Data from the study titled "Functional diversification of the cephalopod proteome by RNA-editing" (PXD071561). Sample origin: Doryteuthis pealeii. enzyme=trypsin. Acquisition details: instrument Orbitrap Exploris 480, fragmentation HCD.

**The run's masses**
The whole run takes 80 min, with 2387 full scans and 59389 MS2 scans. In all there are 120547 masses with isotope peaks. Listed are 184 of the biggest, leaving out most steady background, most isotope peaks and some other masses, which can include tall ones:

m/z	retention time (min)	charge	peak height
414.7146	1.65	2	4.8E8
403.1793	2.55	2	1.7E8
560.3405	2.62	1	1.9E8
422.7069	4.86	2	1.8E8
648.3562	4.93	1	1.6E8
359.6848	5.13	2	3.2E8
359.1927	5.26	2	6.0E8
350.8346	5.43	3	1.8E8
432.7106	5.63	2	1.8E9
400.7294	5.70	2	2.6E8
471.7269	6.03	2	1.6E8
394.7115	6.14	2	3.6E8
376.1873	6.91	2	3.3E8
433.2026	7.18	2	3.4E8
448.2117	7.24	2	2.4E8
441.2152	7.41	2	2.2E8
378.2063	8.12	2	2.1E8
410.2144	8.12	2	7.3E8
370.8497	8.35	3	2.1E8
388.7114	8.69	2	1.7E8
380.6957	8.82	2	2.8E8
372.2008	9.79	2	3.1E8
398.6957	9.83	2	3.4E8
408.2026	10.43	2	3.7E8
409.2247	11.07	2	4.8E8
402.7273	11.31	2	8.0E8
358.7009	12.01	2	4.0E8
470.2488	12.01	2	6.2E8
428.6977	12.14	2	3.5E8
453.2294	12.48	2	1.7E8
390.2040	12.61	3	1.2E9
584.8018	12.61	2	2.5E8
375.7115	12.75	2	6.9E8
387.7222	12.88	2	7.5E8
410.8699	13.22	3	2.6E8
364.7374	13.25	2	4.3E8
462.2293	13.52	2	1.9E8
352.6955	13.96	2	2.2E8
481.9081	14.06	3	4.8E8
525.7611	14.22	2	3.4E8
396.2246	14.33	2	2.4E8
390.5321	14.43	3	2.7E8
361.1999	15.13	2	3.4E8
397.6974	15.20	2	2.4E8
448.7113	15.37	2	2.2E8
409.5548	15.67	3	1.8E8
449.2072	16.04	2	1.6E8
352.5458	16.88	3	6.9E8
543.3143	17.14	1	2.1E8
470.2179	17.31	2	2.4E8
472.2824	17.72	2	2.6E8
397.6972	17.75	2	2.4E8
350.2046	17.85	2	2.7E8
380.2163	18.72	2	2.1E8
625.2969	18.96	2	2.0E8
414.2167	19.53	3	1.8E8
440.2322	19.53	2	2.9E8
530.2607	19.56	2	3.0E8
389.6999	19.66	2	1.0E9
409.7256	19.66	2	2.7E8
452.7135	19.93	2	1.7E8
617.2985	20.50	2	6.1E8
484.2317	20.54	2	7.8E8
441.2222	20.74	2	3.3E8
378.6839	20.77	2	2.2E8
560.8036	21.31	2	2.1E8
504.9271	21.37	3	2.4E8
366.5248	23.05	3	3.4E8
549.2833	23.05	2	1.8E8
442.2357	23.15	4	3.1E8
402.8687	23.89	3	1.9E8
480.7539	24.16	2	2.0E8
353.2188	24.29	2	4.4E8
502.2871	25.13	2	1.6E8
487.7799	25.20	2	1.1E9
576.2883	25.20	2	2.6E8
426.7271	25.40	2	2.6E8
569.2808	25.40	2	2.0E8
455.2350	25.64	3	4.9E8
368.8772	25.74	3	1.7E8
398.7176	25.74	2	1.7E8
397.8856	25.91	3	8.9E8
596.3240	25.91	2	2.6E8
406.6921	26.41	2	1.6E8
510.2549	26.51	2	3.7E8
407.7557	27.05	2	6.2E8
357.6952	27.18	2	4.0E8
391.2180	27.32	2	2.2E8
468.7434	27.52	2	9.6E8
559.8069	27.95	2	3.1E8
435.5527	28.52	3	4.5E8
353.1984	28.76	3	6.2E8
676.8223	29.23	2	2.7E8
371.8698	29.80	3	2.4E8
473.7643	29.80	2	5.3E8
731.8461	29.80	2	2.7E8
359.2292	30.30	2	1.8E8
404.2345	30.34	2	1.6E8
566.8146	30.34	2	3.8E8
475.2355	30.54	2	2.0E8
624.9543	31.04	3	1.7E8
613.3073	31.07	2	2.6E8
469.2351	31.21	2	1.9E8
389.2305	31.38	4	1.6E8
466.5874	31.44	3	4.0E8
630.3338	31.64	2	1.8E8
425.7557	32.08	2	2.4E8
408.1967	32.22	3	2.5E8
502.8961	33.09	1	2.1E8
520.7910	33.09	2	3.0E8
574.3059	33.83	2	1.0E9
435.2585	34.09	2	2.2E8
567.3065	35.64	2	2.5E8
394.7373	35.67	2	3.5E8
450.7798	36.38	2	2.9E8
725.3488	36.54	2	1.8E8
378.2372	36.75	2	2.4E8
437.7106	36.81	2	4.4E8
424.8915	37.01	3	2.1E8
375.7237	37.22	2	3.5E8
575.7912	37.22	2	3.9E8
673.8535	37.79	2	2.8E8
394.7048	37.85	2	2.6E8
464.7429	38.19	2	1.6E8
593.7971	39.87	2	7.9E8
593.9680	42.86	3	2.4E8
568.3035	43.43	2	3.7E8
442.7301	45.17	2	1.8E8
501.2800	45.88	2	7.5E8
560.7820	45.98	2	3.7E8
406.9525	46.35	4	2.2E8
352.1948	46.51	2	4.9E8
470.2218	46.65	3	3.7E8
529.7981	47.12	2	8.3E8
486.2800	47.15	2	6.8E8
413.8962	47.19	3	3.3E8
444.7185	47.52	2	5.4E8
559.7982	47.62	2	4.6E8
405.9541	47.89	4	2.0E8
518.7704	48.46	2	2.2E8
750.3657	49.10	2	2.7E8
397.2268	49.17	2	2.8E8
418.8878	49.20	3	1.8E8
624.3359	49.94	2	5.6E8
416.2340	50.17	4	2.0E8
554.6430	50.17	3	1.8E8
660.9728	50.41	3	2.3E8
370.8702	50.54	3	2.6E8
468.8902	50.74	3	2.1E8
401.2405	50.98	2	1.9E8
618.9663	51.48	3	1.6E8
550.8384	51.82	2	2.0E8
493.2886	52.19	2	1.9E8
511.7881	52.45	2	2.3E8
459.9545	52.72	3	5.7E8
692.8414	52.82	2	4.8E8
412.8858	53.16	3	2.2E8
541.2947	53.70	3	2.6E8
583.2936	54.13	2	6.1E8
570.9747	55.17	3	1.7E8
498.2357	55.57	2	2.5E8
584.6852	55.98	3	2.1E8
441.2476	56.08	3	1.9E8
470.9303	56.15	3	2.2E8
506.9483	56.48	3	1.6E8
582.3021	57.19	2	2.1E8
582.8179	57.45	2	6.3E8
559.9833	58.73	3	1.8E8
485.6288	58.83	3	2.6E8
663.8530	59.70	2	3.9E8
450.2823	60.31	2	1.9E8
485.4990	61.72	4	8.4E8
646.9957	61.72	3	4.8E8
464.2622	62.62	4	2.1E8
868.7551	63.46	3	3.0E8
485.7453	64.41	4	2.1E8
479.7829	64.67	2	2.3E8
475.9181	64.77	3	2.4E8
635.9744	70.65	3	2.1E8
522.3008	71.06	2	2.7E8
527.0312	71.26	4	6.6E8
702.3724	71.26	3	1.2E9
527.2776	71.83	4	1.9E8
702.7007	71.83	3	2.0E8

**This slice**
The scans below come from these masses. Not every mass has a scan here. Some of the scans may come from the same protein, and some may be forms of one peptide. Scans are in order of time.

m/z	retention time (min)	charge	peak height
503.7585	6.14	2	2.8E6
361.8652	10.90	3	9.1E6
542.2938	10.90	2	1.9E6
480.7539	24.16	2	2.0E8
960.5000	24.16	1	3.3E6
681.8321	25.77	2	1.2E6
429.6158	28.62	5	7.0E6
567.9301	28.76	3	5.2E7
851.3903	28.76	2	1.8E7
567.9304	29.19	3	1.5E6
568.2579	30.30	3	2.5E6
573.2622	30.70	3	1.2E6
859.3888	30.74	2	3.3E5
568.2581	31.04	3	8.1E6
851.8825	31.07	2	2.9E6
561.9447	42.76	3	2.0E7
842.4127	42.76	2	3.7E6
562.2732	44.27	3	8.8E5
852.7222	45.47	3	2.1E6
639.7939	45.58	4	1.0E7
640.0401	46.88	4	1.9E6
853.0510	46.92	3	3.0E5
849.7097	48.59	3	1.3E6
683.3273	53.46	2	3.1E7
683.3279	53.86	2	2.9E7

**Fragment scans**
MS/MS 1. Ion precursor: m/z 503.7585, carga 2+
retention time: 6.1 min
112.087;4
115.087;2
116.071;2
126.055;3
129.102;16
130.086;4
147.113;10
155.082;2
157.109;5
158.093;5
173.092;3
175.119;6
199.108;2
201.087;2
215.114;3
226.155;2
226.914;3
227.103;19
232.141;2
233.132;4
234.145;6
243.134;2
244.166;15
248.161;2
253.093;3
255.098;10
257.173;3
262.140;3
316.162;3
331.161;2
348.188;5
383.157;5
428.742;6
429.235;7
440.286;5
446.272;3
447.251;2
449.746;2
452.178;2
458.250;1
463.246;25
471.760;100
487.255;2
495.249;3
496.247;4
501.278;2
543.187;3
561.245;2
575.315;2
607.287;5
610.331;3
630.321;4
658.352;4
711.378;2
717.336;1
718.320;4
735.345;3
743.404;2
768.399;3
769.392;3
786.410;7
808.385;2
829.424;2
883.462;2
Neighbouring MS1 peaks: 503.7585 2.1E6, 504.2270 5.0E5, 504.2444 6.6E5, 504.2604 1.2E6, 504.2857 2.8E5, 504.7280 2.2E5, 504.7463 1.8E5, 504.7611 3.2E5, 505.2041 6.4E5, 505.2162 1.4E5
Candidate peptides:
- RQM[+15.9949]EITGR, 90%
Source protein: Syntaxin (O46345, Doryteuthis pealeii)
Fragment annotation: {"p-CH4SO++": 471.76, "y7-CH4SO": 786.41, "y1": 175.12, "y1-NH3": 158.09, "y1-H2O": 157.11, "imm(R-NH3)": 112.09, "y6-CH4SO": 658.35, "p-NH3++": 495.25, "b7-CH4SO": 768.40, "y2-NH3": 215.11, "y3-NH3": 316.16, "y4": 446.27, "b5-CH4SO": 610.33, "a2": 257.17, "b4": 561.25, "b6-CH4SO": 711.38, "y5": 575.32, "y2": 232.14}

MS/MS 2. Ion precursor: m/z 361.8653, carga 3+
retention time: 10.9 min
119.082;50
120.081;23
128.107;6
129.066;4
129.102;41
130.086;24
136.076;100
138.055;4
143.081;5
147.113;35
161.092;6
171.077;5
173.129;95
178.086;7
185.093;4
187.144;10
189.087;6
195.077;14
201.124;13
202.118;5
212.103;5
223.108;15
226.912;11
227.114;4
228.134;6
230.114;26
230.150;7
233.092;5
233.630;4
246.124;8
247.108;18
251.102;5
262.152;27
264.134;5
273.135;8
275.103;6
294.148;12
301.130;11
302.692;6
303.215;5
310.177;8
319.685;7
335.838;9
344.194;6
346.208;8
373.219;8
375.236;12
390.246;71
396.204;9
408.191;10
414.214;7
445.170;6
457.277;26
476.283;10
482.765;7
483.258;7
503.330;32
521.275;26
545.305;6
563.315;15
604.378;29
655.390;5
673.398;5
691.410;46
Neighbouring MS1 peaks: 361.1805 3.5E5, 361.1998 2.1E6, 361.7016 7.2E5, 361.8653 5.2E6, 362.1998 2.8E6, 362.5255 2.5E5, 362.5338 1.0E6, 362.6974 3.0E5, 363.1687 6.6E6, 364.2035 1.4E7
Candidate peptides:
- TQYSTISRK, 99%
Source protein: Syntaxin (O46345, Doryteuthis pealeii)
Fragment annotation: {"imm(Y)": 136.08, "internal IS-CO": 173.13, "y3": 390.25, "y6": 691.41, "y1-H2O": 129.10, "y1": 147.11, "y4": 503.33, "y5": 604.38, "b2": 230.11, "y1-NH3": 130.09, "internal YS-CO": 223.11, "internal IS": 201.12, "y3-NH3": 373.22, "y6++": 346.21, "y8-H2O++": 482.77, "y8-NH3++": 483.26, "y5++": 302.69, "internal ST-CO": 161.09, "internal ST": 189.09, "internal YS": 251.10, "a2": 202.12, "internal YS-H2O": 233.09, "internal ST-H2O": 171.08, "b2-H2O": 212.10, "y6-H2O": 673.40, "y2": 303.22}

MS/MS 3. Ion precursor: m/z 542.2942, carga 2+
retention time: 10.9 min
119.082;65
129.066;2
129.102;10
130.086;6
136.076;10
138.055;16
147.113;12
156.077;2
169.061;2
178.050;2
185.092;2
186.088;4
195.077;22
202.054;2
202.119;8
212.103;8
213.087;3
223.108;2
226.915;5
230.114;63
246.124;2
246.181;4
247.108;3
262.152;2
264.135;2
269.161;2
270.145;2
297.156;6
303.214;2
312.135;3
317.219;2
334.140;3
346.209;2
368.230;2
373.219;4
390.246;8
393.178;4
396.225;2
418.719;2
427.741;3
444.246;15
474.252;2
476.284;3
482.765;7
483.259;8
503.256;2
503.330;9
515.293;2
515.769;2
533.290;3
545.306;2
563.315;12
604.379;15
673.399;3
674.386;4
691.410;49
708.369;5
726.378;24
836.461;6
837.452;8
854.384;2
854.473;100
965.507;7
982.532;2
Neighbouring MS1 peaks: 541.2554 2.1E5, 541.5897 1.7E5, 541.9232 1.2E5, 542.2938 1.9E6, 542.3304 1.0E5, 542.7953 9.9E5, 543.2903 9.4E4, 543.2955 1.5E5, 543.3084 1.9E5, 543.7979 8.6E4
The same neutral mass as scan 2, at another charge and at about the same time. The peaks in common include that scan's b2, y1, y2, y3, y4, y5, y6 and y6++.
Candidate peptides:
- TQYSTISRK, 99%
Source protein: Syntaxin (O46345, Doryteuthis pealeii)
Fragment annotation: {"y7": 854.47, "b2": 230.11, "y6": 691.41, "y5": 604.38, "y1": 147.11, "y1-H2O": 129.10, "imm(Y)": 136.08, "y4": 503.33, "y3": 390.25, "y8-NH3++": 483.26, "y7-NH3": 837.45, "a2": 202.12, "b2-H2O": 212.10, "y8-NH3": 965.51, "y8-H2O++": 482.77, "y7-H2O": 836.46, "y1-NH3": 130.09, "b3": 393.18, "y6-NH3": 674.39, "y3-NH3": 373.22, "b2-NH3": 213.09, "y7++": 427.74, "y6-H2O": 673.40, "p-H2O++": 533.29, "y8": 982.53, "y6++": 346.21, "y2": 303.21}

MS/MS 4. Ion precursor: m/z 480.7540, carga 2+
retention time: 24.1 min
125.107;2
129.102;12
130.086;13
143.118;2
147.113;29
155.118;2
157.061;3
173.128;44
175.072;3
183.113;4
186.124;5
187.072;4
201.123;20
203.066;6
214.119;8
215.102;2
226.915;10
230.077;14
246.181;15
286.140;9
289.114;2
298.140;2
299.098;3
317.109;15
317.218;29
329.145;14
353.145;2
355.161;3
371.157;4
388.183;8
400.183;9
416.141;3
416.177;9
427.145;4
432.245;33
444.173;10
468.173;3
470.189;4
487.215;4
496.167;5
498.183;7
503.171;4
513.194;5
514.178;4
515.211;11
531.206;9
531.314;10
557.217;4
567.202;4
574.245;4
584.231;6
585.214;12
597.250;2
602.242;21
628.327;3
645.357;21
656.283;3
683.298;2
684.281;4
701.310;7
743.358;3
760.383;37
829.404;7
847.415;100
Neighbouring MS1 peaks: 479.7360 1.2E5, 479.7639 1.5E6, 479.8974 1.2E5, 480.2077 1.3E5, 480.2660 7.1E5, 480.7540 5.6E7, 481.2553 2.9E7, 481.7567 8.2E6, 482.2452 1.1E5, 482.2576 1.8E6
Candidate peptides:
- ISDNVDAVK, 99%
Source protein: Syntaxin (O46345, Doryteuthis pealeii)
Fragment annotation: {"y8": 847.42, "a2": 173.13, "y7": 760.38, "y4": 432.25, "y3": 317.22, "y1": 147.11, "y6": 645.36, "b2": 201.12, "internal SDN": 317.11, "y2": 246.18, "internal DNV": 329.15, "internal DN": 230.08, "y1-NH3": 130.09, "y1-H2O": 129.10, "y5": 531.31, "internal DNVD": 444.17, "internal VDA": 286.14, "internal SDNV": 416.18, "internal NVDA": 400.18, "internal NV": 214.12, "y8-H2O": 829.40, "internal SD": 203.07, "internal NV-CO": 186.12, "internal DA": 187.07, "b2-H2O": 183.11, "internal SD-CO": 175.07, "y6-NH3": 628.33, "y7-NH3": 743.36, "internal SDN-H2O": 299.10, "b3-H2O": 298.14, "internal VD": 215.10}

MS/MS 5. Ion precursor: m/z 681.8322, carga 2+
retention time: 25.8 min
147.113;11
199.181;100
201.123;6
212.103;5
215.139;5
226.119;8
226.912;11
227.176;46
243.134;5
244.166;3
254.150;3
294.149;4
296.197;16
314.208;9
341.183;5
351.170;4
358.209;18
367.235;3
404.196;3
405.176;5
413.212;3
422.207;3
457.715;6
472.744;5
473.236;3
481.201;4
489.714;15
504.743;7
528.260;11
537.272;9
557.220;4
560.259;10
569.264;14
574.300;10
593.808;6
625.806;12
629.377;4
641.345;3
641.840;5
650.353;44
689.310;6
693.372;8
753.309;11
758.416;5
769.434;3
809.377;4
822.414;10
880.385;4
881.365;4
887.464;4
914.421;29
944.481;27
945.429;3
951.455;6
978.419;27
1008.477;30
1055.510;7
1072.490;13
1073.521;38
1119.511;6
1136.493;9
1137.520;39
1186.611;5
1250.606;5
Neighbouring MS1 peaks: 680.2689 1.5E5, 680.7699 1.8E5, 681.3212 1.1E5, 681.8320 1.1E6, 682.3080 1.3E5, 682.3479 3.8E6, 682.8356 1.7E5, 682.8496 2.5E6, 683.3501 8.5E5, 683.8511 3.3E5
Candidate peptides:
- ILSAPQTDDQM[+15.9949]K, 99%
Source protein: Syntaxin (O46345, Doryteuthis pealeii)
Fragment annotation: {"a2": 199.18, "b2": 227.18, "y8-CH4SO": 914.42, "y8": 978.42, "y3-CH4SO": 358.21, "b3-H2O": 296.20, "y8++": 489.71, "y10-CH4SO": 1072.49, "y6": 753.31, "y1": 147.11, "y10": 1136.49, "b3": 314.21, "y6-CH4SO": 689.31, "y8-CH4SO++": 457.72, "y3-NH3": 405.18, "y7": 881.37, "internal PQTDD": 557.22, "y8-NH3++": 481.20, "y2": 294.15, "b4-H2O": 367.24, "y4-CH4SO": 473.24, "y3-H2O": 404.20, "y3": 422.21}

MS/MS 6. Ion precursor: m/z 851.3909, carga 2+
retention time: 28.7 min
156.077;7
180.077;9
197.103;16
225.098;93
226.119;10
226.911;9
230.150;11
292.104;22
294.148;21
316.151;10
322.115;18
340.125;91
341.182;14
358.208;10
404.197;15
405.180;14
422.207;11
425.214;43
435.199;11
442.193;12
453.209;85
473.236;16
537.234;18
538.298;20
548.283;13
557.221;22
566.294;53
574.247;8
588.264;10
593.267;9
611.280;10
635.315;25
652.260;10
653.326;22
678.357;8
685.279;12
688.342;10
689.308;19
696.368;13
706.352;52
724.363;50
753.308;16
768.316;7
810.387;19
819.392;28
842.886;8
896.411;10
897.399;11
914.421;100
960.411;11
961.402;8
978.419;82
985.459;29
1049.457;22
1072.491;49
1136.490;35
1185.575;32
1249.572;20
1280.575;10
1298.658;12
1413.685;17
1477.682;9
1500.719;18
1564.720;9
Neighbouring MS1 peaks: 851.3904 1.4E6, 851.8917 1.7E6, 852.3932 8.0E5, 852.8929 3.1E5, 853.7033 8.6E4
Against scan 5, the neutral mass is about 339.12 Da heavier. Recurring here: scan 5's y2, y3, y6, y8 and y10. Shifted by that mass: that scan's b2 to 566.29 (b5 here), b3 to 653.33 (b6 here).
Candidate peptides:
- HSDILSAPQTDDQM[+15.9949]K, 99%
Source protein: Syntaxin (O46345, Doryteuthis pealeii)
Fragment annotation: {"y8-CH4SO": 914.42, "b2": 225.10, "b3": 340.13, "b4": 453.21, "y8": 978.42, "b5": 566.29, "b7-H2O": 706.35, "b7": 724.36, "y10-CH4SO": 1072.49, "a4": 425.21, "y10": 1136.49, "y11-CH4SO": 1185.58, "y9-CH4SO": 985.46, "p-CH4SO++": 819.39, "b6-H2O": 635.32, "b6": 653.33, "y9": 1049.46, "internal PQTDD": 557.22, "y2": 294.15, "y11": 1249.57, "a5": 538.30, "y6-CH4SO": 689.31, "y4": 537.23, "b3-H2O": 322.12, "y14-CH4SO": 1500.72, "y13-CH4SO": 1413.69, "y4-CH4SO": 473.24, "y6": 753.31, "a2": 197.10, "y3-H2O": 404.20, "y3-NH3": 405.18, "b5-H2O": 548.28, "a7": 696.37, "internal PQTD": 442.19, "internal PQTDDQ": 685.28, "y12-CH4SO": 1298.66, "y2-CH4SO": 230.15, "b4-H2O": 435.20, "y8-H2O": 960.41, "y3": 422.21, "y3-CH4SO": 358.21, "y5-CH4SO": 588.26, "b12": 1280.58, "internal PQ": 226.12, "y5": 652.26, "internal SDI": 316.15, "y13": 1477.68, "y14": 1564.72, "y8-NH3": 961.40, "p-NH3++": 842.89}

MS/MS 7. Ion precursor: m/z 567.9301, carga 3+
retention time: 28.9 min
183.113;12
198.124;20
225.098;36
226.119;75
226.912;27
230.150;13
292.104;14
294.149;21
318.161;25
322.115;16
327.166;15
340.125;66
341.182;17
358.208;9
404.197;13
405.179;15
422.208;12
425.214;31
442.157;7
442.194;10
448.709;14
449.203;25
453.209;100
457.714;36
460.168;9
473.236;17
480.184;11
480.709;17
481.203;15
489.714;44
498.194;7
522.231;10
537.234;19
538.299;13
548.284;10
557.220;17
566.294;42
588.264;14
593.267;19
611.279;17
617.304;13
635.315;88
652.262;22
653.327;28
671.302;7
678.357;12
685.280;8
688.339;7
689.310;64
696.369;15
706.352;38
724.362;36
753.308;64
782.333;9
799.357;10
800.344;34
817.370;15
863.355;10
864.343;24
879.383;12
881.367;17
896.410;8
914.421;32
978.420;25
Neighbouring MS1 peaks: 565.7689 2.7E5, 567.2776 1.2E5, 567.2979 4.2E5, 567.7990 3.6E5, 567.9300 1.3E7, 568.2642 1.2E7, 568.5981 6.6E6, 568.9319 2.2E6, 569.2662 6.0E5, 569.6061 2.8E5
Same neutral mass as scan 6, in a different charge state and at about the same time. Shared peaks include that scan's b6, b7, y2, y3, y4, y5, y6 and y8.
Candidate peptides:
- HSDILSAPQTDDQM[+15.9949]K, 99%
Source protein: Syntaxin (O46345, Doryteuthis pealeii)
Fragment annotation: {"b4": 453.21, "b6-H2O": 635.32, "internal PQ": 226.12, "b3": 340.13, "y6": 753.31, "y6-CH4SO": 689.31, "y8++": 489.71, "b5": 566.29, "b7-H2O": 706.35, "y8-CH4SO++": 457.71, "b7": 724.36, "b2": 225.10, "y8-CH4SO": 914.42, "a4": 425.21, "b6": 653.33, "y8": 978.42, "b6-H2O++": 318.16, "y7-NH3": 864.34, "y5": 652.26, "y2": 294.15, "internal PQ-CO": 198.12, "y4": 537.23, "y8-H2O++": 480.71, "y7": 881.37, "internal PQTDD": 557.22, "y4-CH4SO": 473.24, "b3-H2O": 322.12, "y3-NH3": 405.18, "y8-NH3++": 481.20, "a7": 696.37, "y7-CH4SO": 817.37, "b6++": 327.17, "y5-CH4SO": 588.26, "a5": 538.30, "y3-H2O": 404.20, "y2-CH4SO": 230.15, "y3": 422.21, "y7-H2O": 863.36, "b5-H2O": 548.28, "internal PQTD": 442.19, "y3-CH4SO": 358.21, "internal QTDD": 460.17, "internal PQTDDQ": 685.28}

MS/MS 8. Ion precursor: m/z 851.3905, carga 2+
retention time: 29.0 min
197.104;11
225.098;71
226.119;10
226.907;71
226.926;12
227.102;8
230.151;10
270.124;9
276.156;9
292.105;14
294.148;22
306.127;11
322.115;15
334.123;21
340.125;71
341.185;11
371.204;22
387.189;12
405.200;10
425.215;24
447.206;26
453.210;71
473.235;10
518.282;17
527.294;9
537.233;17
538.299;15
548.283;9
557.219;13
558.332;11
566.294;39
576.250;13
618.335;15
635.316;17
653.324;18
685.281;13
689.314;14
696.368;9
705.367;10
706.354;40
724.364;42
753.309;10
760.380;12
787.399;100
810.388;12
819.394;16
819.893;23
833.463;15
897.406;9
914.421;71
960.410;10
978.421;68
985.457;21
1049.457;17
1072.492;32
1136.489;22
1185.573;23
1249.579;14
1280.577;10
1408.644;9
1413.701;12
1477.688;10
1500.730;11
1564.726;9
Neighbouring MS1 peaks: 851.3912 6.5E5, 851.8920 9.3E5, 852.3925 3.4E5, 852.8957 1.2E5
Same precursor as scan 6 and at about the same time. Recurring here: that scan's y4, y6, y8, y9, y10, y11, y13 and y14.
Candidate peptides:
- HSDILSAPQTDDQM[+15.9949]K, 99%
Source protein: Syntaxin (O46345, Doryteuthis pealeii)
Fragment annotation: {"b3": 340.13, "b4": 453.21, "b2": 225.10, "y8-CH4SO": 914.42, "y8": 978.42, "b7": 724.36, "b7-H2O": 706.35, "b5": 566.29, "y10-CH4SO": 1072.49, "a4": 425.22, "p-CH4SO++ iso1": 819.89, "y11-CH4SO": 1185.57, "y2": 294.15, "y10": 1136.49, "y9-CH4SO": 985.46, "b6": 653.32, "y4": 537.23, "y9": 1049.46, "b6-H2O": 635.32, "p-CH4SO++": 819.39, "a5": 538.30, "b3-H2O": 322.12, "y11": 1249.58, "y6-CH4SO": 689.31, "internal PQTDDQ": 685.28, "internal PQTDD": 557.22, "a2": 197.10, "y4-CH4SO": 473.24, "y6": 753.31, "internal PQ": 226.12, "y2-CH4SO": 230.15, "y13": 1477.69, "y8-H2O": 960.41, "b12": 1280.58, "b5-H2O": 548.28, "a7": 696.37, "y14": 1564.73, "b13": 1408.64}

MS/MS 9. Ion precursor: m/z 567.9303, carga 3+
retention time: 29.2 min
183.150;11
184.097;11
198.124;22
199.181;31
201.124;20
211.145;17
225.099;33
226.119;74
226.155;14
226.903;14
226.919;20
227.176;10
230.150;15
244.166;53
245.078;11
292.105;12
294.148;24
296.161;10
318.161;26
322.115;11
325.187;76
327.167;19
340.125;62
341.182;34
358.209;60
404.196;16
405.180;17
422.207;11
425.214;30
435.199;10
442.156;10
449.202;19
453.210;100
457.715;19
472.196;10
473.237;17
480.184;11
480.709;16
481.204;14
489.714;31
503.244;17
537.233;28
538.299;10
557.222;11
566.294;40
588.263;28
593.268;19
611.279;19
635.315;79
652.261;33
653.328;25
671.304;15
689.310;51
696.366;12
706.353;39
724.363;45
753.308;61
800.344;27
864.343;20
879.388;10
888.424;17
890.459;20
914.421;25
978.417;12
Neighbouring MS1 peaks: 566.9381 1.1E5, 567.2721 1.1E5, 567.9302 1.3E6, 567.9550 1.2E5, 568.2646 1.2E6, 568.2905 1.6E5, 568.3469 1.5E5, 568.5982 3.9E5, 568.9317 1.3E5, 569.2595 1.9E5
Same precursor as scan 7 and at about the same time. Shared peaks include scan 7's b7, y2, y3, y4, y5, y6, y8 and y8++.
Candidate peptides:
- HSDILSAPQTDDQM[+15.9949]K, 99%
Source protein: Syntaxin (O46345, Doryteuthis pealeii)
Fragment annotation: {"b4": 453.21, "b6-H2O": 635.32, "internal PQ": 226.12, "b3": 340.13, "y6": 753.31, "y3-CH4SO": 358.21, "y6-CH4SO": 689.31, "b7": 724.36, "b5": 566.29, "b7-H2O": 706.35, "b2": 225.10, "y5": 652.26, "y8++": 489.71, "internal IL-CO": 199.18, "a4": 425.21, "y4": 537.23, "y5-CH4SO": 588.26, "b6-H2O++": 318.16, "y8-CH4SO": 914.42, "b6": 653.33, "y2": 294.15, "internal PQ-CO": 198.12, "y7-NH3": 864.34, "internal LS": 201.12, "b6++": 327.17, "y8-CH4SO++": 457.72, "y4-CH4SO": 473.24, "y3-NH3": 405.18, "y8-H2O++": 480.71, "y3-H2O": 404.20, "y2-CH4SO": 230.15, "y8-NH3++": 481.20, "y8": 978.42, "a7": 696.37, "y3": 422.21, "b3-H2O": 322.12, "internal PQTDD": 557.22, "a5": 538.30, "b4-H2O": 435.20, "internal IL": 227.18}

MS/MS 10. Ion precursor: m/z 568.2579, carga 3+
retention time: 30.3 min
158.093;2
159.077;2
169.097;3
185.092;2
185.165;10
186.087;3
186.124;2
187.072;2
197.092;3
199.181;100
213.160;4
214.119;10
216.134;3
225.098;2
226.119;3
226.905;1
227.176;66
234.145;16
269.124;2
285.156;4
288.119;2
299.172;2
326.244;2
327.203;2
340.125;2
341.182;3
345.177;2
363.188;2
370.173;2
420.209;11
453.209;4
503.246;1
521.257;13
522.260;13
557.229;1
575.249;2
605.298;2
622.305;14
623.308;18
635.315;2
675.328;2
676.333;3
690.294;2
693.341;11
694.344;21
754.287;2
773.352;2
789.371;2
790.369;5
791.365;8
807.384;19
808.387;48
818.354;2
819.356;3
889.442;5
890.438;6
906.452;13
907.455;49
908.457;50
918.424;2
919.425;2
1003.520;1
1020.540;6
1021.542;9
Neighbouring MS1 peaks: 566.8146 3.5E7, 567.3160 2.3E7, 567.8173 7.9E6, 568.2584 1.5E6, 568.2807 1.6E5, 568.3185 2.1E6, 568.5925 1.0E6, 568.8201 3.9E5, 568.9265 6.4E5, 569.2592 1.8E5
Candidate peptides: no confident match

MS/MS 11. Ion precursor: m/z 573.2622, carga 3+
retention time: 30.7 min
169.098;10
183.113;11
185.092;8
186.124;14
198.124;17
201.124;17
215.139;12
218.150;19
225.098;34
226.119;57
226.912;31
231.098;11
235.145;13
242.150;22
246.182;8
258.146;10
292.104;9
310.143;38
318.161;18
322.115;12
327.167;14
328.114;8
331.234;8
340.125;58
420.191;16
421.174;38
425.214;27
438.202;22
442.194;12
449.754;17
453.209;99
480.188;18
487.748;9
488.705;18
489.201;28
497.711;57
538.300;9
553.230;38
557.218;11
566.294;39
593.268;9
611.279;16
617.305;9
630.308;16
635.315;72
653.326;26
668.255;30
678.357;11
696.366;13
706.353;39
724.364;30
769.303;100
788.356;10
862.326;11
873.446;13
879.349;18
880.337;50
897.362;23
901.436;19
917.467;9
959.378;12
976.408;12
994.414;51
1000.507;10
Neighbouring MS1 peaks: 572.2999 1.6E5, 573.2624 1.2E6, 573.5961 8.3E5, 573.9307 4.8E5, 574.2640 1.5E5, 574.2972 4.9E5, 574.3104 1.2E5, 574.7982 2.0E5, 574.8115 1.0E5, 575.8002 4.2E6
Relative to scan 9, the neutral mass is about 16.00 Da heavier. Recurring here: that scan's b2, b3, b4, b5, b6, b6++ and b7. Moved by the same mass: that scan's y2 to 310.14, y3 to 438.20, y4 to 553.23, y5 to 668.26, y6 to 769.30.
Candidate peptides:
- HSDILSAPQTDDQM[+31.9898]K, 90%
Source protein: Syntaxin (O46345, Doryteuthis pealeii)
Fragment annotation: {"y6": 769.30, "b4": 453.21, "b6-H2O": 635.32, "b3": 340.13, "internal PQ": 226.12, "y8++": 497.71, "y8": 994.41, "y7-NH3": 880.34, "b7-H2O": 706.35, "b5": 566.29, "y3-NH3": 421.17, "y2": 310.14, "y4": 553.23, "b2": 225.10, "y5": 668.26, "b7": 724.36, "y8-NH3++": 489.20, "a4": 425.21, "b6": 653.33, "y7": 897.36, "y3": 438.20, "y7-H2O": 879.35, "b6-H2O++": 318.16, "y8-H2O++": 488.71, "internal PQ-CO": 198.12, "internal LS": 201.12, "y3-H2O": 420.19, "b6++": 327.17, "a7": 696.37, "y8-H2O": 976.41, "internal PQTD": 442.19, "b3-H2O": 322.12, "internal LS-H2O": 183.11, "internal PQTDD": 557.22, "internal AP": 169.10, "a5": 538.30}

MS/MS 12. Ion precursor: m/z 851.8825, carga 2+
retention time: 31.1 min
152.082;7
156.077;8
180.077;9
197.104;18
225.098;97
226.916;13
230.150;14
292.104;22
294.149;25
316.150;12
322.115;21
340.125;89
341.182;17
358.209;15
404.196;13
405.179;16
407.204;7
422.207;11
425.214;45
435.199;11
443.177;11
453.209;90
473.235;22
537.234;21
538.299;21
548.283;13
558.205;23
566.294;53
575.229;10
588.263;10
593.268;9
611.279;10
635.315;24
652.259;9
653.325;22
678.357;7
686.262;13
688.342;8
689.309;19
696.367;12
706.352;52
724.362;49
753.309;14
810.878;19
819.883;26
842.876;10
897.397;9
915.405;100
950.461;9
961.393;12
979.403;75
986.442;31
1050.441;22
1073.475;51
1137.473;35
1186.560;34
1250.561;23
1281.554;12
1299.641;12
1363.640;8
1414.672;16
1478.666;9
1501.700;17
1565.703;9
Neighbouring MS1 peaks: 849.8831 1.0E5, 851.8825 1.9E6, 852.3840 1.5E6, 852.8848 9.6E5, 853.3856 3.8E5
Against scan 9, the neutral mass is about 0.98 Da heavier. The peaks in common include that scan's b5, b6, b7, y2, y3, y4, y5 and y6. Moved by the same mass: that scan's y8 to 979.40.
Candidate peptides:
- HSDILSAPQ[+0.9840]TDDQM[+15.9949]K, 98%
Source protein: Syntaxin (O46345, Doryteuthis pealeii)
Fragment annotation: {"y8-CH4SO": 915.41, "b2": 225.10, "b4": 453.21, "b3": 340.13, "y8": 979.40, "b5": 566.29, "b7-H2O": 706.35, "y10-CH4SO": 1073.48, "b7": 724.36, "a4": 425.21, "y10": 1137.47, "y11-CH4SO": 1186.56, "y9-CH4SO": 986.44, "p-CH4SO++": 819.88, "y2": 294.15, "b6-H2O": 635.32, "internal PQ[+0.9840]TDD": 558.21, "y11": 1250.56, "y4-CH4SO": 473.24, "b6": 653.33, "y9": 1050.44, "a5": 538.30, "y4": 537.23, "b3-H2O": 322.12, "y6-CH4SO": 689.31, "a2": 197.10, "y14-CH4SO": 1501.70, "y3-NH3": 405.18, "y13-CH4SO": 1414.67, "y3-CH4SO": 358.21, "y2-CH4SO": 230.15, "y6": 753.31, "b5-H2O": 548.28, "internal PQ[+0.9840]TDDQ": 686.26, "y3-H2O": 404.20, "a7": 696.37, "internal SDI": 316.15, "b12": 1281.55, "y8-H2O": 961.39, "y12-CH4SO": 1299.64, "b4-H2O": 435.20, "y3": 422.21, "internal PQ[+0.9840]TD": 443.18, "p-H2O++": 842.88, "y5-CH4SO": 588.26, "y13": 1478.67, "b9": 950.46, "y5": 652.26, "y14": 1565.70, "y12": 1363.64}

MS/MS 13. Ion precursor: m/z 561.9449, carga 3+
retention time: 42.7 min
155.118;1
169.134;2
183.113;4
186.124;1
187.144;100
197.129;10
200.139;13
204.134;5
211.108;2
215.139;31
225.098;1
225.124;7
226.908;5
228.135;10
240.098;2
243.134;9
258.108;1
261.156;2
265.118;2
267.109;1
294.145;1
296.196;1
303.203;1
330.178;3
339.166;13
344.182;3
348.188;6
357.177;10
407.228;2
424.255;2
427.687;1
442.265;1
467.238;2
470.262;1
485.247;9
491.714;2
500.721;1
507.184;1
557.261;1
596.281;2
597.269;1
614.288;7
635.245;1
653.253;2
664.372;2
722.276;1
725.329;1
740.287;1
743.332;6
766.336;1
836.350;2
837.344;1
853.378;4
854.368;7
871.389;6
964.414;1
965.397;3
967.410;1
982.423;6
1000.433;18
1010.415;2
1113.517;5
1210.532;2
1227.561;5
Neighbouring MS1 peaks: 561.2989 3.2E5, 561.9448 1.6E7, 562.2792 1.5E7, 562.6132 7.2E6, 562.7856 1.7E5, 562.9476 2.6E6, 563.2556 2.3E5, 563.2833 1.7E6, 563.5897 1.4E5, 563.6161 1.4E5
Candidate peptides:
- TIELNIEQEEHSNK, 99%
Source protein: Syntaxin (O46345, Doryteuthis pealeii)
Fragment annotation: {"a2": 187.14, "b2": 215.14, "y8": 1000.43, "internal ELN-H2O": 339.17, "internal LN-CO": 200.14, "internal LN": 228.14, "internal ELN": 357.18, "b2-H2O": 197.13, "internal IE": 243.13, "y4": 485.25, "y5": 614.29, "internal IE-H2O": 225.12, "y7-NH3": 854.37, "y6": 743.33, "y8-H2O": 982.42, "y7": 871.39, "y3": 348.19, "y9": 1113.52, "y10": 1227.56, "y7-H2O": 853.38, "b3": 344.18, "y3-H2O": 330.18, "y2": 261.16, "y10-NH3": 1210.53, "internal EQ-H2O": 240.10, "y8-H2O++": 491.71, "y4-H2O": 467.24, "y5-H2O": 596.28, "internal IELN": 470.26, "y8++": 500.72, "internal EH": 267.11, "internal EQ": 258.11, "y9++": 557.26, "internal HS": 225.10, "y5-NH3": 597.27, "y7-NH3++": 427.69}

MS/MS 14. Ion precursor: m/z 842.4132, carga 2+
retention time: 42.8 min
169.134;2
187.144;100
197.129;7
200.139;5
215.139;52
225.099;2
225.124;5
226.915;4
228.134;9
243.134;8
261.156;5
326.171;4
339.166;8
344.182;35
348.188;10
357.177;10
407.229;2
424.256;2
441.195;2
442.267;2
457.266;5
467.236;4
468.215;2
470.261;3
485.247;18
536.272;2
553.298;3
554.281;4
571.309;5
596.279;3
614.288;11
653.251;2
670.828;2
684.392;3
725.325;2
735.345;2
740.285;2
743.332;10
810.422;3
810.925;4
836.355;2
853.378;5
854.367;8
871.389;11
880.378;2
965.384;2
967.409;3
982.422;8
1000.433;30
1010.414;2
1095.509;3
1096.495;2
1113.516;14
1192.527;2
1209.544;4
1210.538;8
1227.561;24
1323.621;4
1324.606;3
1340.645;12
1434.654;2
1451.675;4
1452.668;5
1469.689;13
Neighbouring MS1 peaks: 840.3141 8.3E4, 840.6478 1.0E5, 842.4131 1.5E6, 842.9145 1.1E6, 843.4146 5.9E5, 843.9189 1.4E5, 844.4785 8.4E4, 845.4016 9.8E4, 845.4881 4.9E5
The same neutral mass as scan 13, at another charge and at about the same time. Shared peaks include scan 13's y3, y4, y5, y6, y7, y8, y9 and y10.
Candidate peptides:
- TIELNIEQEEHSNK, 99%
Source protein: Syntaxin (O46345, Doryteuthis pealeii)
Fragment annotation: {"a2": 187.14, "b2": 215.14, "b3": 344.18, "y8": 1000.43, "y10": 1227.56, "y4": 485.25, "y9": 1113.52, "y12": 1469.69, "y11": 1340.65, "y5": 614.29, "y7": 871.39, "y6": 743.33, "y3": 348.19, "internal ELN": 357.18, "internal LN": 228.13, "internal ELN-H2O": 339.17, "y8-H2O": 982.42, "y7-NH3": 854.37, "internal IE": 243.13, "y10-NH3": 1210.54, "b2-H2O": 197.13, "internal IE-H2O": 225.12, "y7-H2O": 853.38, "y12-NH3": 1452.67, "internal LN-CO": 200.14, "b4": 457.27, "b5": 571.31, "y2": 261.16, "b3-H2O": 326.17, "y12-H2O": 1451.68, "y4-H2O": 467.24, "y10-H2O": 1209.54, "y11-NH3": 1323.62, "b5-NH3": 554.28, "internal IELN": 470.26, "y9-H2O": 1095.51, "b5-H2O": 553.30, "y5-H2O": 596.28, "b6": 684.39, "internal HS": 225.10, "y9-NH3": 1096.50, "y12++": 735.35, "y4-NH3": 468.22, "y11++": 670.83, "y6-H2O": 725.33}

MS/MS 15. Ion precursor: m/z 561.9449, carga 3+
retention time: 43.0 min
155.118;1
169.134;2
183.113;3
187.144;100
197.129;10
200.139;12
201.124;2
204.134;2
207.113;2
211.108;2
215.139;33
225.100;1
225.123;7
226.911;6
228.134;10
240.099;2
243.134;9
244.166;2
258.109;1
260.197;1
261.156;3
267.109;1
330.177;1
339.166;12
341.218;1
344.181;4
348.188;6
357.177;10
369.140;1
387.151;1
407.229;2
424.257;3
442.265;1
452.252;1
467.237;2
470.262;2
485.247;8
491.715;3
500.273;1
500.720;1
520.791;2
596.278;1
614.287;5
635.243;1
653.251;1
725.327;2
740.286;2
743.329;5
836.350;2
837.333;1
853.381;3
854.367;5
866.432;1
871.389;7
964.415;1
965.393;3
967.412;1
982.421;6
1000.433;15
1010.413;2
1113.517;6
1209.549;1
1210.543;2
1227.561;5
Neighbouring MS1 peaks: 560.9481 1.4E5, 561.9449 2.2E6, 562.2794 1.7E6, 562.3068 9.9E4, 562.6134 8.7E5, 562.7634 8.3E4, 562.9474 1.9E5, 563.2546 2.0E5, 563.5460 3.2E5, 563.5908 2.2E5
The same precursor as scan 13 and at about the same time. The peaks in common include that scan's y4, y5, y6, y7, y8, y8++, y9 and y10.
Candidate peptides:
- TIELNIEQEEHSNK, 99%
Source protein: Syntaxin (O46345, Doryteuthis pealeii)
Fragment annotation: {"a2": 187.14, "b2": 215.14, "y8": 1000.43, "internal ELN-H2O": 339.17, "internal LN-CO": 200.14, "internal ELN": 357.18, "internal LN": 228.13, "b2-H2O": 197.13, "internal IE": 243.13, "y4": 485.25, "y7": 871.39, "internal IE-H2O": 225.12, "y8-H2O": 982.42, "y3": 348.19, "y9": 1113.52, "y7-NH3": 854.37, "y6": 743.33, "y5": 614.29, "y10": 1227.56, "b3": 344.18, "y2": 261.16, "y7-H2O": 853.38, "y8-H2O++": 491.72, "internal EQ-H2O": 240.10, "internal IELN": 470.26, "y6-H2O": 725.33, "y4-H2O": 467.24, "y10-NH3": 1210.54, "internal EQ": 258.11, "internal HS": 225.10, "internal EH": 267.11, "internal LNI": 341.22, "y5-H2O": 596.28, "y8++": 500.72, "y3-H2O": 330.18, "internal EQE-H2O": 369.14, "internal EQE": 387.15, "y10-H2O": 1209.55}

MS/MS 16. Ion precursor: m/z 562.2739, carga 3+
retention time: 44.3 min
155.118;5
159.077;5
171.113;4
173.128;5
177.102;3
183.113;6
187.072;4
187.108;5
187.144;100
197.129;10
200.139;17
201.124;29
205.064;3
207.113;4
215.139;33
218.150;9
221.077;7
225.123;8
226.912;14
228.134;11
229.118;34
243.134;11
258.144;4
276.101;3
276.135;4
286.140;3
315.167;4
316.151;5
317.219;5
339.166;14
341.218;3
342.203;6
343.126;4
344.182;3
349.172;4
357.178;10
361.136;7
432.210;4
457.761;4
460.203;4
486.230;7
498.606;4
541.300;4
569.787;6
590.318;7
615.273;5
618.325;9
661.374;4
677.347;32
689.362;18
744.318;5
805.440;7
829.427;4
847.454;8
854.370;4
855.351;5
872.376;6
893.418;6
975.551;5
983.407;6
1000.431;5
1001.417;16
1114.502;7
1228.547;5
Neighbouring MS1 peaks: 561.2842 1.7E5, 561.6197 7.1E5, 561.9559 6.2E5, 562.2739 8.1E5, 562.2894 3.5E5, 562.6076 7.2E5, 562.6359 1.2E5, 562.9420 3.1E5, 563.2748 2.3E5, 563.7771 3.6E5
Relative to scan 13, the neutral mass is about 0.99 Da heavier. Recurring here: that scan's b2 and b3. Moved by the same mass: scan 13's y3 to 349.17, y4 to 486.23, y5 to 615.27, y6 to 744.32, y7 to 872.38.
Candidate peptides:
- TIELNIEQEEHSN[+0.9840]K, 95%
Source protein: Syntaxin (O46345, Doryteuthis pealeii)
Fragment annotation: {"a2": 187.14, "b2": 215.14, "y8": 1001.42, "internal ELN-H2O": 339.17, "internal ELN": 357.18, "b2-H2O": 197.13, "y4": 486.23, "y9": 1114.50, "y8-H2O": 983.41, "y7": 872.38, "y6": 744.32, "y10": 1228.55, "y7-NH3": 855.35, "y5": 615.27, "y7-H2O": 854.37, "y3": 349.17, "b3": 344.18, "internal LNI": 341.22}

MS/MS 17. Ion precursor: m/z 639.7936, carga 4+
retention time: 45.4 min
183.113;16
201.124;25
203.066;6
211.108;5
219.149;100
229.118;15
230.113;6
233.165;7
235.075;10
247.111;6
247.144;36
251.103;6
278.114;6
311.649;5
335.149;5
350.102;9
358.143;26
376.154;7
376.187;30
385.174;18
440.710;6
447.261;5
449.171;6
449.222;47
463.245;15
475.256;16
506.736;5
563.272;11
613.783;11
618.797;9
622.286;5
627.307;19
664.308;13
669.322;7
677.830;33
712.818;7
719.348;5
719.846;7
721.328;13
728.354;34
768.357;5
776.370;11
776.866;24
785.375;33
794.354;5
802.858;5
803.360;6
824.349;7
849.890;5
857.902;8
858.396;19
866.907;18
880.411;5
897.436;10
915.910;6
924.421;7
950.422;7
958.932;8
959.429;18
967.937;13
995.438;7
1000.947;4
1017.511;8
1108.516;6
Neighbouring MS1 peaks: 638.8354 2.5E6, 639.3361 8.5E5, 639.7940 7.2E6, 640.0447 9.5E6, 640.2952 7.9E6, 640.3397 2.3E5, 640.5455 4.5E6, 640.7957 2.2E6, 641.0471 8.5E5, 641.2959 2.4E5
Candidate peptides:
- FVEVM[+15.9949]SDYNTTQIDYRDRC[+57.0215]K, 99%
Source protein: Syntaxin (O46345, Doryteuthis pealeii)
Fragment annotation: {"a2": 219.15, "y6++": 449.22, "b2": 247.14, "y11++": 728.35, "y10++": 677.83, "y12++": 785.38, "b3": 376.19, "internal EVM[+15.9949]-H2O": 358.14, "internal VE-CO": 201.12, "y12-NH3++": 776.87, "y13-NH3++": 858.40, "y9++": 627.31, "y13++": 866.91, "y15-NH3++": 959.43, "b4": 475.26, "y3": 463.25, "internal VE": 229.12, "y15++": 967.94, "y8++": 563.27, "y12-H2O++": 776.37, "y6": 897.44, "internal M[+15.9949]S": 235.08, "internal M[+15.9949]SD": 350.10, "y9-NH3++": 618.80, "y13-H2O++": 857.90, "y15-H2O++": 958.93, "y14++": 924.42, "y11-NH3++": 719.85, "b7": 824.35, "internal EVM[+15.9949]": 376.15, "y10-NH3++": 669.32, "y7-NH3": 995.44, "y14-NH3++": 915.91, "internal TQ": 230.11, "internal SD": 203.07, "internal VM[+15.9949]SD": 449.17, "internal YN": 278.11, "y6-NH3++": 440.71, "internal VM[+15.9949]": 247.11, "y8-NH3": 1108.52, "internal VE-H2O": 211.11, "y7++": 506.74, "y6-NH3": 880.41, "y11-H2O++": 719.35, "b5": 622.29, "a4": 447.26}

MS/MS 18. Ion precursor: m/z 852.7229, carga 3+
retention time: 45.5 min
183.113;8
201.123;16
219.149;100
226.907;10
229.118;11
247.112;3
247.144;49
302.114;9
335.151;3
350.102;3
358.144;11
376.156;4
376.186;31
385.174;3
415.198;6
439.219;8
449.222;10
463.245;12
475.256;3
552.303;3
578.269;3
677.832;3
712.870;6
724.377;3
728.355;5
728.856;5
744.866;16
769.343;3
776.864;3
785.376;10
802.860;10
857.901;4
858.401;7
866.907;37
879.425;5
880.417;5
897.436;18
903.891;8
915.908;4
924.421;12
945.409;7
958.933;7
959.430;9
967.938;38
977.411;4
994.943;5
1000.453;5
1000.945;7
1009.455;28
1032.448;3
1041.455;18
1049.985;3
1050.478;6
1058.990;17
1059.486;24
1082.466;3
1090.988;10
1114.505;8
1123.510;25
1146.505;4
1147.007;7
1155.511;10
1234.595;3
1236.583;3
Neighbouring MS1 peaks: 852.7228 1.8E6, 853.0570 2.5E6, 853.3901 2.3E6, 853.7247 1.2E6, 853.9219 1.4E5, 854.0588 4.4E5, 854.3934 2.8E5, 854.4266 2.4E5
Same neutral mass as scan 17, at another charge and at about the same time. Recurring here: that scan's y6, y6++, y10++, y11++, y12++, y13++, y14++ and y15++.
Candidate peptides:
- FVEVM[+15.9949]SDYNTTQIDYRDRC[+57.0215]K, 99%
Source protein: Syntaxin (O46345, Doryteuthis pealeii)
Fragment annotation: {"a2": 219.15, "b2": 247.14, "y15++": 967.94, "y13++": 866.91, "b3": 376.19, "y16-CH4SO++": 1009.46, "y18-CH4SO++": 1123.51, "y17-CH4SO++ iso1": 1059.49, "y16++": 1041.46, "y6": 897.44, "y17-CH4SO++": 1058.99, "internal VE-CO": 201.12, "y3": 463.25, "y14++": 924.42, "internal EVM[+15.9949]-H2O": 358.14, "internal VE": 229.12, "y18++": 1155.51, "y17++": 1090.99, "y12++": 785.38, "y6++": 449.22, "y15-NH3++": 959.43, "y15-H2O++": 958.93, "y18-NH3++": 1147.01, "y13-NH3++": 858.40, "y6-NH3": 880.42, "y11++ iso1": 728.86, "y11++": 728.36, "y6-H2O": 879.43, "y18-H2O++": 1146.51, "y14-NH3++": 915.91, "y13-H2O++": 857.90, "internal EVM[+15.9949]": 376.16, "y4": 578.27, "b4": 475.26, "y10++": 677.83, "y12-NH3++": 776.86, "internal VM[+15.9949]": 247.11, "internal M[+15.9949]SD": 350.10, "y16-H2O++": 1032.45, "y17-NH3++": 1082.47, "y9-NH3": 1236.58}

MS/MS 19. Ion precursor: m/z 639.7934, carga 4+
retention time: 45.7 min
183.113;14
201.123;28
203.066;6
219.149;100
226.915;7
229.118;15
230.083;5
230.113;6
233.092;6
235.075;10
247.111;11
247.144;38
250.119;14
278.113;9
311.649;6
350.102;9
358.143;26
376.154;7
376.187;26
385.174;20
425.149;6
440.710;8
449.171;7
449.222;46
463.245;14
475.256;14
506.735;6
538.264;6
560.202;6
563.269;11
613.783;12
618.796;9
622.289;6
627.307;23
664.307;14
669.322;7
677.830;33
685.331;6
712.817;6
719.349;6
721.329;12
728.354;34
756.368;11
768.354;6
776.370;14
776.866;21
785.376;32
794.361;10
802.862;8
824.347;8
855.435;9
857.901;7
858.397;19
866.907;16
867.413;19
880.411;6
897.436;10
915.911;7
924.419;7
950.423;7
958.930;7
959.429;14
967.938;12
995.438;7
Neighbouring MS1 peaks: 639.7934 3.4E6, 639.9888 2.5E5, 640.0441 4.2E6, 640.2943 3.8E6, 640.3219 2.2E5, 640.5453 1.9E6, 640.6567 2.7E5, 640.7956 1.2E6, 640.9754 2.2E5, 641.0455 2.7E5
The same precursor as scan 17 and at about the same time. The peaks in common include that scan's y7++, y9++, y10++, y11++, y12++, y13++, y14++ and y15++.
Candidate peptides:
- FVEVM[+15.9949]SDYNTTQIDYRDRC[+57.0215]K, 99%
Source protein: Syntaxin (O46345, Doryteuthis pealeii)
Fragment annotation: {"a2": 219.15, "y6++": 449.22, "b2": 247.14, "y11++": 728.35, "y10++": 677.83, "y12++": 785.38, "internal VE-CO": 201.12, "b3": 376.19, "internal EVM[+15.9949]-H2O": 358.14, "y9++": 627.31, "y12-NH3++": 776.87, "y13++ iso1": 867.41, "y13-NH3++": 858.40, "y13++": 866.91, "internal VE": 229.12, "y15-NH3++": 959.43, "y3": 463.25, "b4": 475.26, "y12-H2O++": 776.37, "internal YN-CO": 250.12, "y15++": 967.94, "internal VM[+15.9949]": 247.11, "y6": 897.44, "internal M[+15.9949]S": 235.08, "internal M[+15.9949]SD": 350.10, "internal YN": 278.11, "y9-NH3++": 618.80, "y6-NH3++": 440.71, "b7": 824.35, "y14-NH3++": 915.91, "y10-NH3++": 669.32, "y7-NH3": 995.44, "y13-H2O++": 857.90, "y14++": 924.42, "internal EVM[+15.9949]": 376.15, "internal VM[+15.9949]SD": 449.17, "y15-H2O++": 958.93, "y11-H2O++": 719.35, "b5": 622.29, "internal TQ": 230.11, "y7++": 506.74, "internal SD": 203.07, "y6-NH3": 880.41}

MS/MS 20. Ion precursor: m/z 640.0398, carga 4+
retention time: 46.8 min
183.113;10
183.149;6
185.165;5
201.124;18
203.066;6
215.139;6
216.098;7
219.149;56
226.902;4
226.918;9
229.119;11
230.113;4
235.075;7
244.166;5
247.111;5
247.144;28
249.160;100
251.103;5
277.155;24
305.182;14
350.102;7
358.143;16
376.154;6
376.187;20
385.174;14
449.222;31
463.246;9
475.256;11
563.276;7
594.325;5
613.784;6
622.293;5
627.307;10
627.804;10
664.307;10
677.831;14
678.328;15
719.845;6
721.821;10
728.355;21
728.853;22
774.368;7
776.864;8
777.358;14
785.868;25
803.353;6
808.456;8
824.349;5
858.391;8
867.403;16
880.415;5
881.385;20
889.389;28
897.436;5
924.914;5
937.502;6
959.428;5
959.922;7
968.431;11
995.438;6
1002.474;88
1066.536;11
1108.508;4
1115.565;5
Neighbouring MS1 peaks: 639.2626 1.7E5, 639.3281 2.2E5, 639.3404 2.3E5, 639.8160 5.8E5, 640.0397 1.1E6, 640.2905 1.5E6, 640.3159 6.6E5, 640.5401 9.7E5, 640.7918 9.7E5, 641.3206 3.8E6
Compared with scan 18, the neutral mass is about 0.98 Da heavier. Recurring here: that scan's b2, b3, b4, y3, y6, y6++, y10++ and y11++. Shifted by that mass, divided by the ion's charge: scan 18's y12++ to 785.87, y13++ to 867.40, y14++ to 924.91, y15++ to 968.43.
Candidate peptides:
- FVEVM[+15.9949]SDYN[+0.9840]TTQIDYRDRC[+57.0215]K, 90%
- FVEVM[+15.9949]SDYNTTQ[+0.9840]IDYRDRC[+57.0215]K, 10%
Source protein: Syntaxin (O46345, Doryteuthis pealeii)
Fragment annotation, assuming the first: {"a2": 219.15, "y6++": 449.22, "b2": 247.14, "y12++": 785.87, "y11++ iso1": 728.85, "y11++": 728.36, "b3": 376.19, "y13++": 867.40, "internal EVM[+15.9949]-H2O": 358.14, "y10++ iso1": 678.33, "y10++": 677.83, "y12-NH3++": 777.36, "b4": 475.26, "y15++": 968.43, "y9++ iso1": 627.80, "y9++": 627.31, "y3": 463.25, "y12-H2O++": 776.86, "y13-H2O++": 858.39, "y8++": 563.28, "internal M[+15.9949]SD": 350.10, "y15-NH3++": 959.92, "internal EVM[+15.9949]": 376.15, "y11-NH3++": 719.85, "y7-NH3": 995.44, "b7": 824.35, "y6": 897.44, "y15-H2O++": 959.43, "y14++": 924.91, "b5": 622.29, "y6-NH3": 880.42}

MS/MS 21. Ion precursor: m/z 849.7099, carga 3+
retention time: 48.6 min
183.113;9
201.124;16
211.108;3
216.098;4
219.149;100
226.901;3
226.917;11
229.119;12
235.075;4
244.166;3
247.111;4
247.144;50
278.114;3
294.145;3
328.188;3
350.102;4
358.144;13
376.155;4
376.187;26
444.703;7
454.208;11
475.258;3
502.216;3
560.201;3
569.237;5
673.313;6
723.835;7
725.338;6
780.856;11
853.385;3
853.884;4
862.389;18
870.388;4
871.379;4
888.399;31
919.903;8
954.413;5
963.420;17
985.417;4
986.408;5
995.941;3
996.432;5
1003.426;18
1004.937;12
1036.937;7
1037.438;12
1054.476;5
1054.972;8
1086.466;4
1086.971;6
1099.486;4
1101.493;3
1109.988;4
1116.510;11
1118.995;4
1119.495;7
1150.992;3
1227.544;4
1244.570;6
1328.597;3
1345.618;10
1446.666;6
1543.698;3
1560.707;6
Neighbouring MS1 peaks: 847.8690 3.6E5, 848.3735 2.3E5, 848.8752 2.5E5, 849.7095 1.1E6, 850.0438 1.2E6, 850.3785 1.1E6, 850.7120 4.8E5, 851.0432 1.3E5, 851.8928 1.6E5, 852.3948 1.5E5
Relative to scan 19, this peptide measures about 9.04 Da lighter. Shared peaks include that scan's b2, b3 and b4. Shifted by that mass, divided by the ion's charge: that scan's y3 to 454.21, y6 to 888.40, y6++ to 444.70, y7++ to 502.22, y10++ to 673.31.
Candidate peptides:
- FVEVM[+15.9949]SDYNTTQIDYRDRC[+47.9847]K, 85%
Source protein: Syntaxin (O46345, Doryteuthis pealeii)
Fragment annotation: {"a2": 219.15, "b2": 247.14, "y6": 888.40, "b3": 376.19, "y7": 1003.43, "y13++": 862.39, "y15++": 963.42, "internal VE-CO": 201.12, "internal EVM[+15.9949]-H2O": 358.14, "y16-CH4SO++": 1004.94, "internal VE": 229.12, "y16++ iso1": 1037.44, "y12++": 780.86, "y3": 454.21, "y8": 1116.51, "y10": 1345.62, "y14++": 919.90, "y17-CH4SO++ iso1": 1054.97, "y11++": 723.84, "y18-CH4SO++ iso1": 1119.50, "y6++": 444.70, "y16++": 1036.94, "y9": 1244.57, "y5": 725.34, "y17++ iso1": 1086.97, "y10++": 673.31, "y11": 1446.67, "y12": 1560.71, "y15-H2O++": 954.41, "y17-CH4SO++": 1054.48, "y4": 569.24, "y7-NH3": 986.41, "internal M[+15.9949]SD": 350.10, "internal NT": 216.10, "y6-NH3": 871.38, "y9-NH3": 1227.54, "y13-NH3++": 853.88, "y18-CH4SO++": 1119.00, "internal EVM[+15.9949]": 376.16, "internal M[+15.9949]S": 235.08, "internal VM[+15.9949]": 247.11, "y7-H2O": 985.42, "y17++": 1086.47, "y8-NH3": 1099.49, "y6-H2O": 870.39, "y18++": 1150.99, "y10-NH3": 1328.60, "y13-H2O++": 853.39, "internal YN": 278.11, "internal VEV": 328.19, "b4": 475.26, "y7++": 502.22, "internal VE-H2O": 211.11}

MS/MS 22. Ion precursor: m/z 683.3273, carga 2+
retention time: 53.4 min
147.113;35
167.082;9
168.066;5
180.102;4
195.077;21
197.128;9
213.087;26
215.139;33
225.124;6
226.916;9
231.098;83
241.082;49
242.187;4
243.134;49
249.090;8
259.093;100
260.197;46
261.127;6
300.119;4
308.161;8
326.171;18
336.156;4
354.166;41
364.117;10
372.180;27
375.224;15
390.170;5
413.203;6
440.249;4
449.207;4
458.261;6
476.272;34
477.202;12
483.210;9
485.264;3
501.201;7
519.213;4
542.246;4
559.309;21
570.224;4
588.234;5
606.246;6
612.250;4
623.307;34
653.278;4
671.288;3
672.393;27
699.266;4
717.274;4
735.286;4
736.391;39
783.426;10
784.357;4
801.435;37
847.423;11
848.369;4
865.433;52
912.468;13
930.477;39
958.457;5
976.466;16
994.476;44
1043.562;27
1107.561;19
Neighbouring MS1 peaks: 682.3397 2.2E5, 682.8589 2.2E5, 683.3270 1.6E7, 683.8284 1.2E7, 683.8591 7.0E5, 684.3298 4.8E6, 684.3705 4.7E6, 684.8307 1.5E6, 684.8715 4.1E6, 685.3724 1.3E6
Candidate peptides:
- EELEELM[+15.9949]TDIK, 99%
Source protein: Syntaxin (O46345, Doryteuthis pealeii)
Fragment annotation: {"b2": 259.09, "a2": 231.10, "y7": 865.43, "b2-H2O": 241.08, "internal EL": 243.13, "y2": 260.20, "y8": 994.48, "b3-H2O": 354.17, "y6": 736.39, "y8-CH4SO": 930.48, "y7-CH4SO": 801.44, "y1": 147.11, "y4": 476.27, "y5": 623.31, "internal EL-CO": 215.14, "y9-CH4SO": 1043.56, "y6-CH4SO": 672.39, "b3": 372.18, "y5-CH4SO": 559.31, "y9": 1107.56, "y8-H2O": 976.47, "y3": 375.22, "internal LM[+15.9949]TD": 477.20, "y7-H2O": 847.42, "internal M[+15.9949]TD": 364.12, "b4-H2O": 483.21, "internal M[+15.9949]T": 249.09, "internal LM[+15.9949]": 261.13, "internal EL-H2O": 225.12, "y4-H2O": 458.26, "internal ELM[+15.9949]": 390.17, "b5-H2O": 612.25, "internal EELM[+15.9949]": 519.21, "y2-H2O": 242.19, "internal LEEL": 485.26}

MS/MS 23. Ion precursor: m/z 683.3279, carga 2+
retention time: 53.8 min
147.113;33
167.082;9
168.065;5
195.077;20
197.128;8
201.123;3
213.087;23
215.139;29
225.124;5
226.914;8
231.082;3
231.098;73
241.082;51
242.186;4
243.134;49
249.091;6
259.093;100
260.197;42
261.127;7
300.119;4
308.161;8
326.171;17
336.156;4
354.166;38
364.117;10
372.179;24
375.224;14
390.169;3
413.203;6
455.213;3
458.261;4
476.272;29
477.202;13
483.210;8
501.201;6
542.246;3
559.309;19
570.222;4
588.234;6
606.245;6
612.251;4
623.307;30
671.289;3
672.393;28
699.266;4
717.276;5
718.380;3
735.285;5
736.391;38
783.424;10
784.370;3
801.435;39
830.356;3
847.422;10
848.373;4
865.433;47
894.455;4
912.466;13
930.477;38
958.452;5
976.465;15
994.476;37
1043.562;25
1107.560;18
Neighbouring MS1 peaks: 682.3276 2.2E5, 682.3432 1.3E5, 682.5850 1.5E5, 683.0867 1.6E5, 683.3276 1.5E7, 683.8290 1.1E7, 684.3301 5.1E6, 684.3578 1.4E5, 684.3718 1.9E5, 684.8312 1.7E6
The same precursor as scan 22 and at about the same time. Shared peaks include that scan's y2, y3, y4, y5, y6, y7, y8 and y9.
Candidate peptides:
- EELEELM[+15.9949]TDIK, 99%
Source protein: Syntaxin (O46345, Doryteuthis pealeii)
Fragment annotation: {"b2": 259.09, "a2": 231.10, "b2-H2O": 241.08, "internal EL": 243.13, "y7": 865.43, "y2": 260.20, "y7-CH4SO": 801.44, "y6": 736.39, "y8-CH4SO": 930.48, "b3-H2O": 354.17, "y8": 994.48, "y1": 147.11, "y5": 623.31, "internal EL-CO": 215.14, "y4": 476.27, "y6-CH4SO": 672.39, "y9-CH4SO": 1043.56, "b3": 372.18, "y5-CH4SO": 559.31, "y9": 1107.56, "y8-H2O": 976.47, "y3": 375.22, "internal LM[+15.9949]TD": 477.20, "internal M[+15.9949]TD": 364.12, "y7-H2O": 847.42, "b4-H2O": 483.21, "internal LM[+15.9949]": 261.13, "internal M[+15.9949]T": 249.09, "internal EL-H2O": 225.12, "y4-H2O": 458.26, "y2-H2O": 242.19, "b5-H2O": 612.25, "internal ELM[+15.9949]": 390.17, "internal M[+15.9949]T-H2O": 231.08, "y6-H2O": 718.38}

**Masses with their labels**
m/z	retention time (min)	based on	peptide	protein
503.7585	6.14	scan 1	RQM[+15.9949]EITGR	Syntaxin (O46345)
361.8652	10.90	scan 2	TQYSTISRK	Syntaxin (O46345)
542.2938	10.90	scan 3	TQYSTISRK	Syntaxin (O46345)
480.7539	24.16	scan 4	ISDNVDAVK	Syntaxin (O46345)
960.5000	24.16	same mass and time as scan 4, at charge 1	ISDNVDAVK	Syntaxin (O46345)
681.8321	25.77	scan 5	ILSAPQTDDQM[+15.9949]K	Syntaxin (O46345)
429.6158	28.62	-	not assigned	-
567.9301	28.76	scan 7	HSDILSAPQTDDQM[+15.9949]K	Syntaxin (O46345)
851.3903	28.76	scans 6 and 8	HSDILSAPQTDDQM[+15.9949]K	Syntaxin (O46345)
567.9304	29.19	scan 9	HSDILSAPQTDDQM[+15.9949]K	Syntaxin (O46345)
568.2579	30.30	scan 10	not assigned	-
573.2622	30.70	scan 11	HSDILSAPQTDDQM[+31.9898]K	Syntaxin (O46345)
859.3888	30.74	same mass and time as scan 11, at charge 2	HSDILSAPQTDDQM[+31.9898]K	Syntaxin (O46345)
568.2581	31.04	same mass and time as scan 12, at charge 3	HSDILSAPQ[+0.9840]TDDQM[+15.9949]K	Syntaxin (O46345)
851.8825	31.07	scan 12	HSDILSAPQ[+0.9840]TDDQM[+15.9949]K	Syntaxin (O46345)
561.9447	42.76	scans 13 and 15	TIELNIEQEEHSNK	Syntaxin (O46345)
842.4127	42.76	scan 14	TIELNIEQEEHSNK	Syntaxin (O46345)
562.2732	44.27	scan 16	TIELNIEQEEHSN[+0.9840]K	Syntaxin (O46345)
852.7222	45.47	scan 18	FVEVM[+15.9949]SDYNTTQIDYRDRC[+57.0215]K	Syntaxin (O46345)
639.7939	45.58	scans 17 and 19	FVEVM[+15.9949]SDYNTTQIDYRDRC[+57.0215]K	Syntaxin (O46345)
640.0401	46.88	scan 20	FVEVM[+15.9949]SDYN[+0.9840]TTQIDYRDRC[+57.0215]K (site uncertain)	Syntaxin (O46345)
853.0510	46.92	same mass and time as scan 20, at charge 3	FVEVM[+15.9949]SDYN[+0.9840]TTQIDYRDRC[+57.0215]K (site uncertain)	Syntaxin (O46345)
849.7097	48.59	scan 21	FVEVM[+15.9949]SDYNTTQIDYRDRC[+47.9847]K	Syntaxin (O46345)
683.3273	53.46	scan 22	EELEELM[+15.9949]TDIK	Syntaxin (O46345)
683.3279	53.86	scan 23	EELEELM[+15.9949]TDIK	Syntaxin (O46345)

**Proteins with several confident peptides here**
- Scans 1, 2, 3, 4, 5, 6, 7, 8, 9, 11, 12, 13, 14, 15, 16, 17, 18, 19, 20, 21, 22 and 23: 8 peptides of Syntaxin (O46345, Doryteuthis pealeii). These scans cover residues 50-58, 61-86, 98-111, 121-149 and 154-161 of its 292 residues.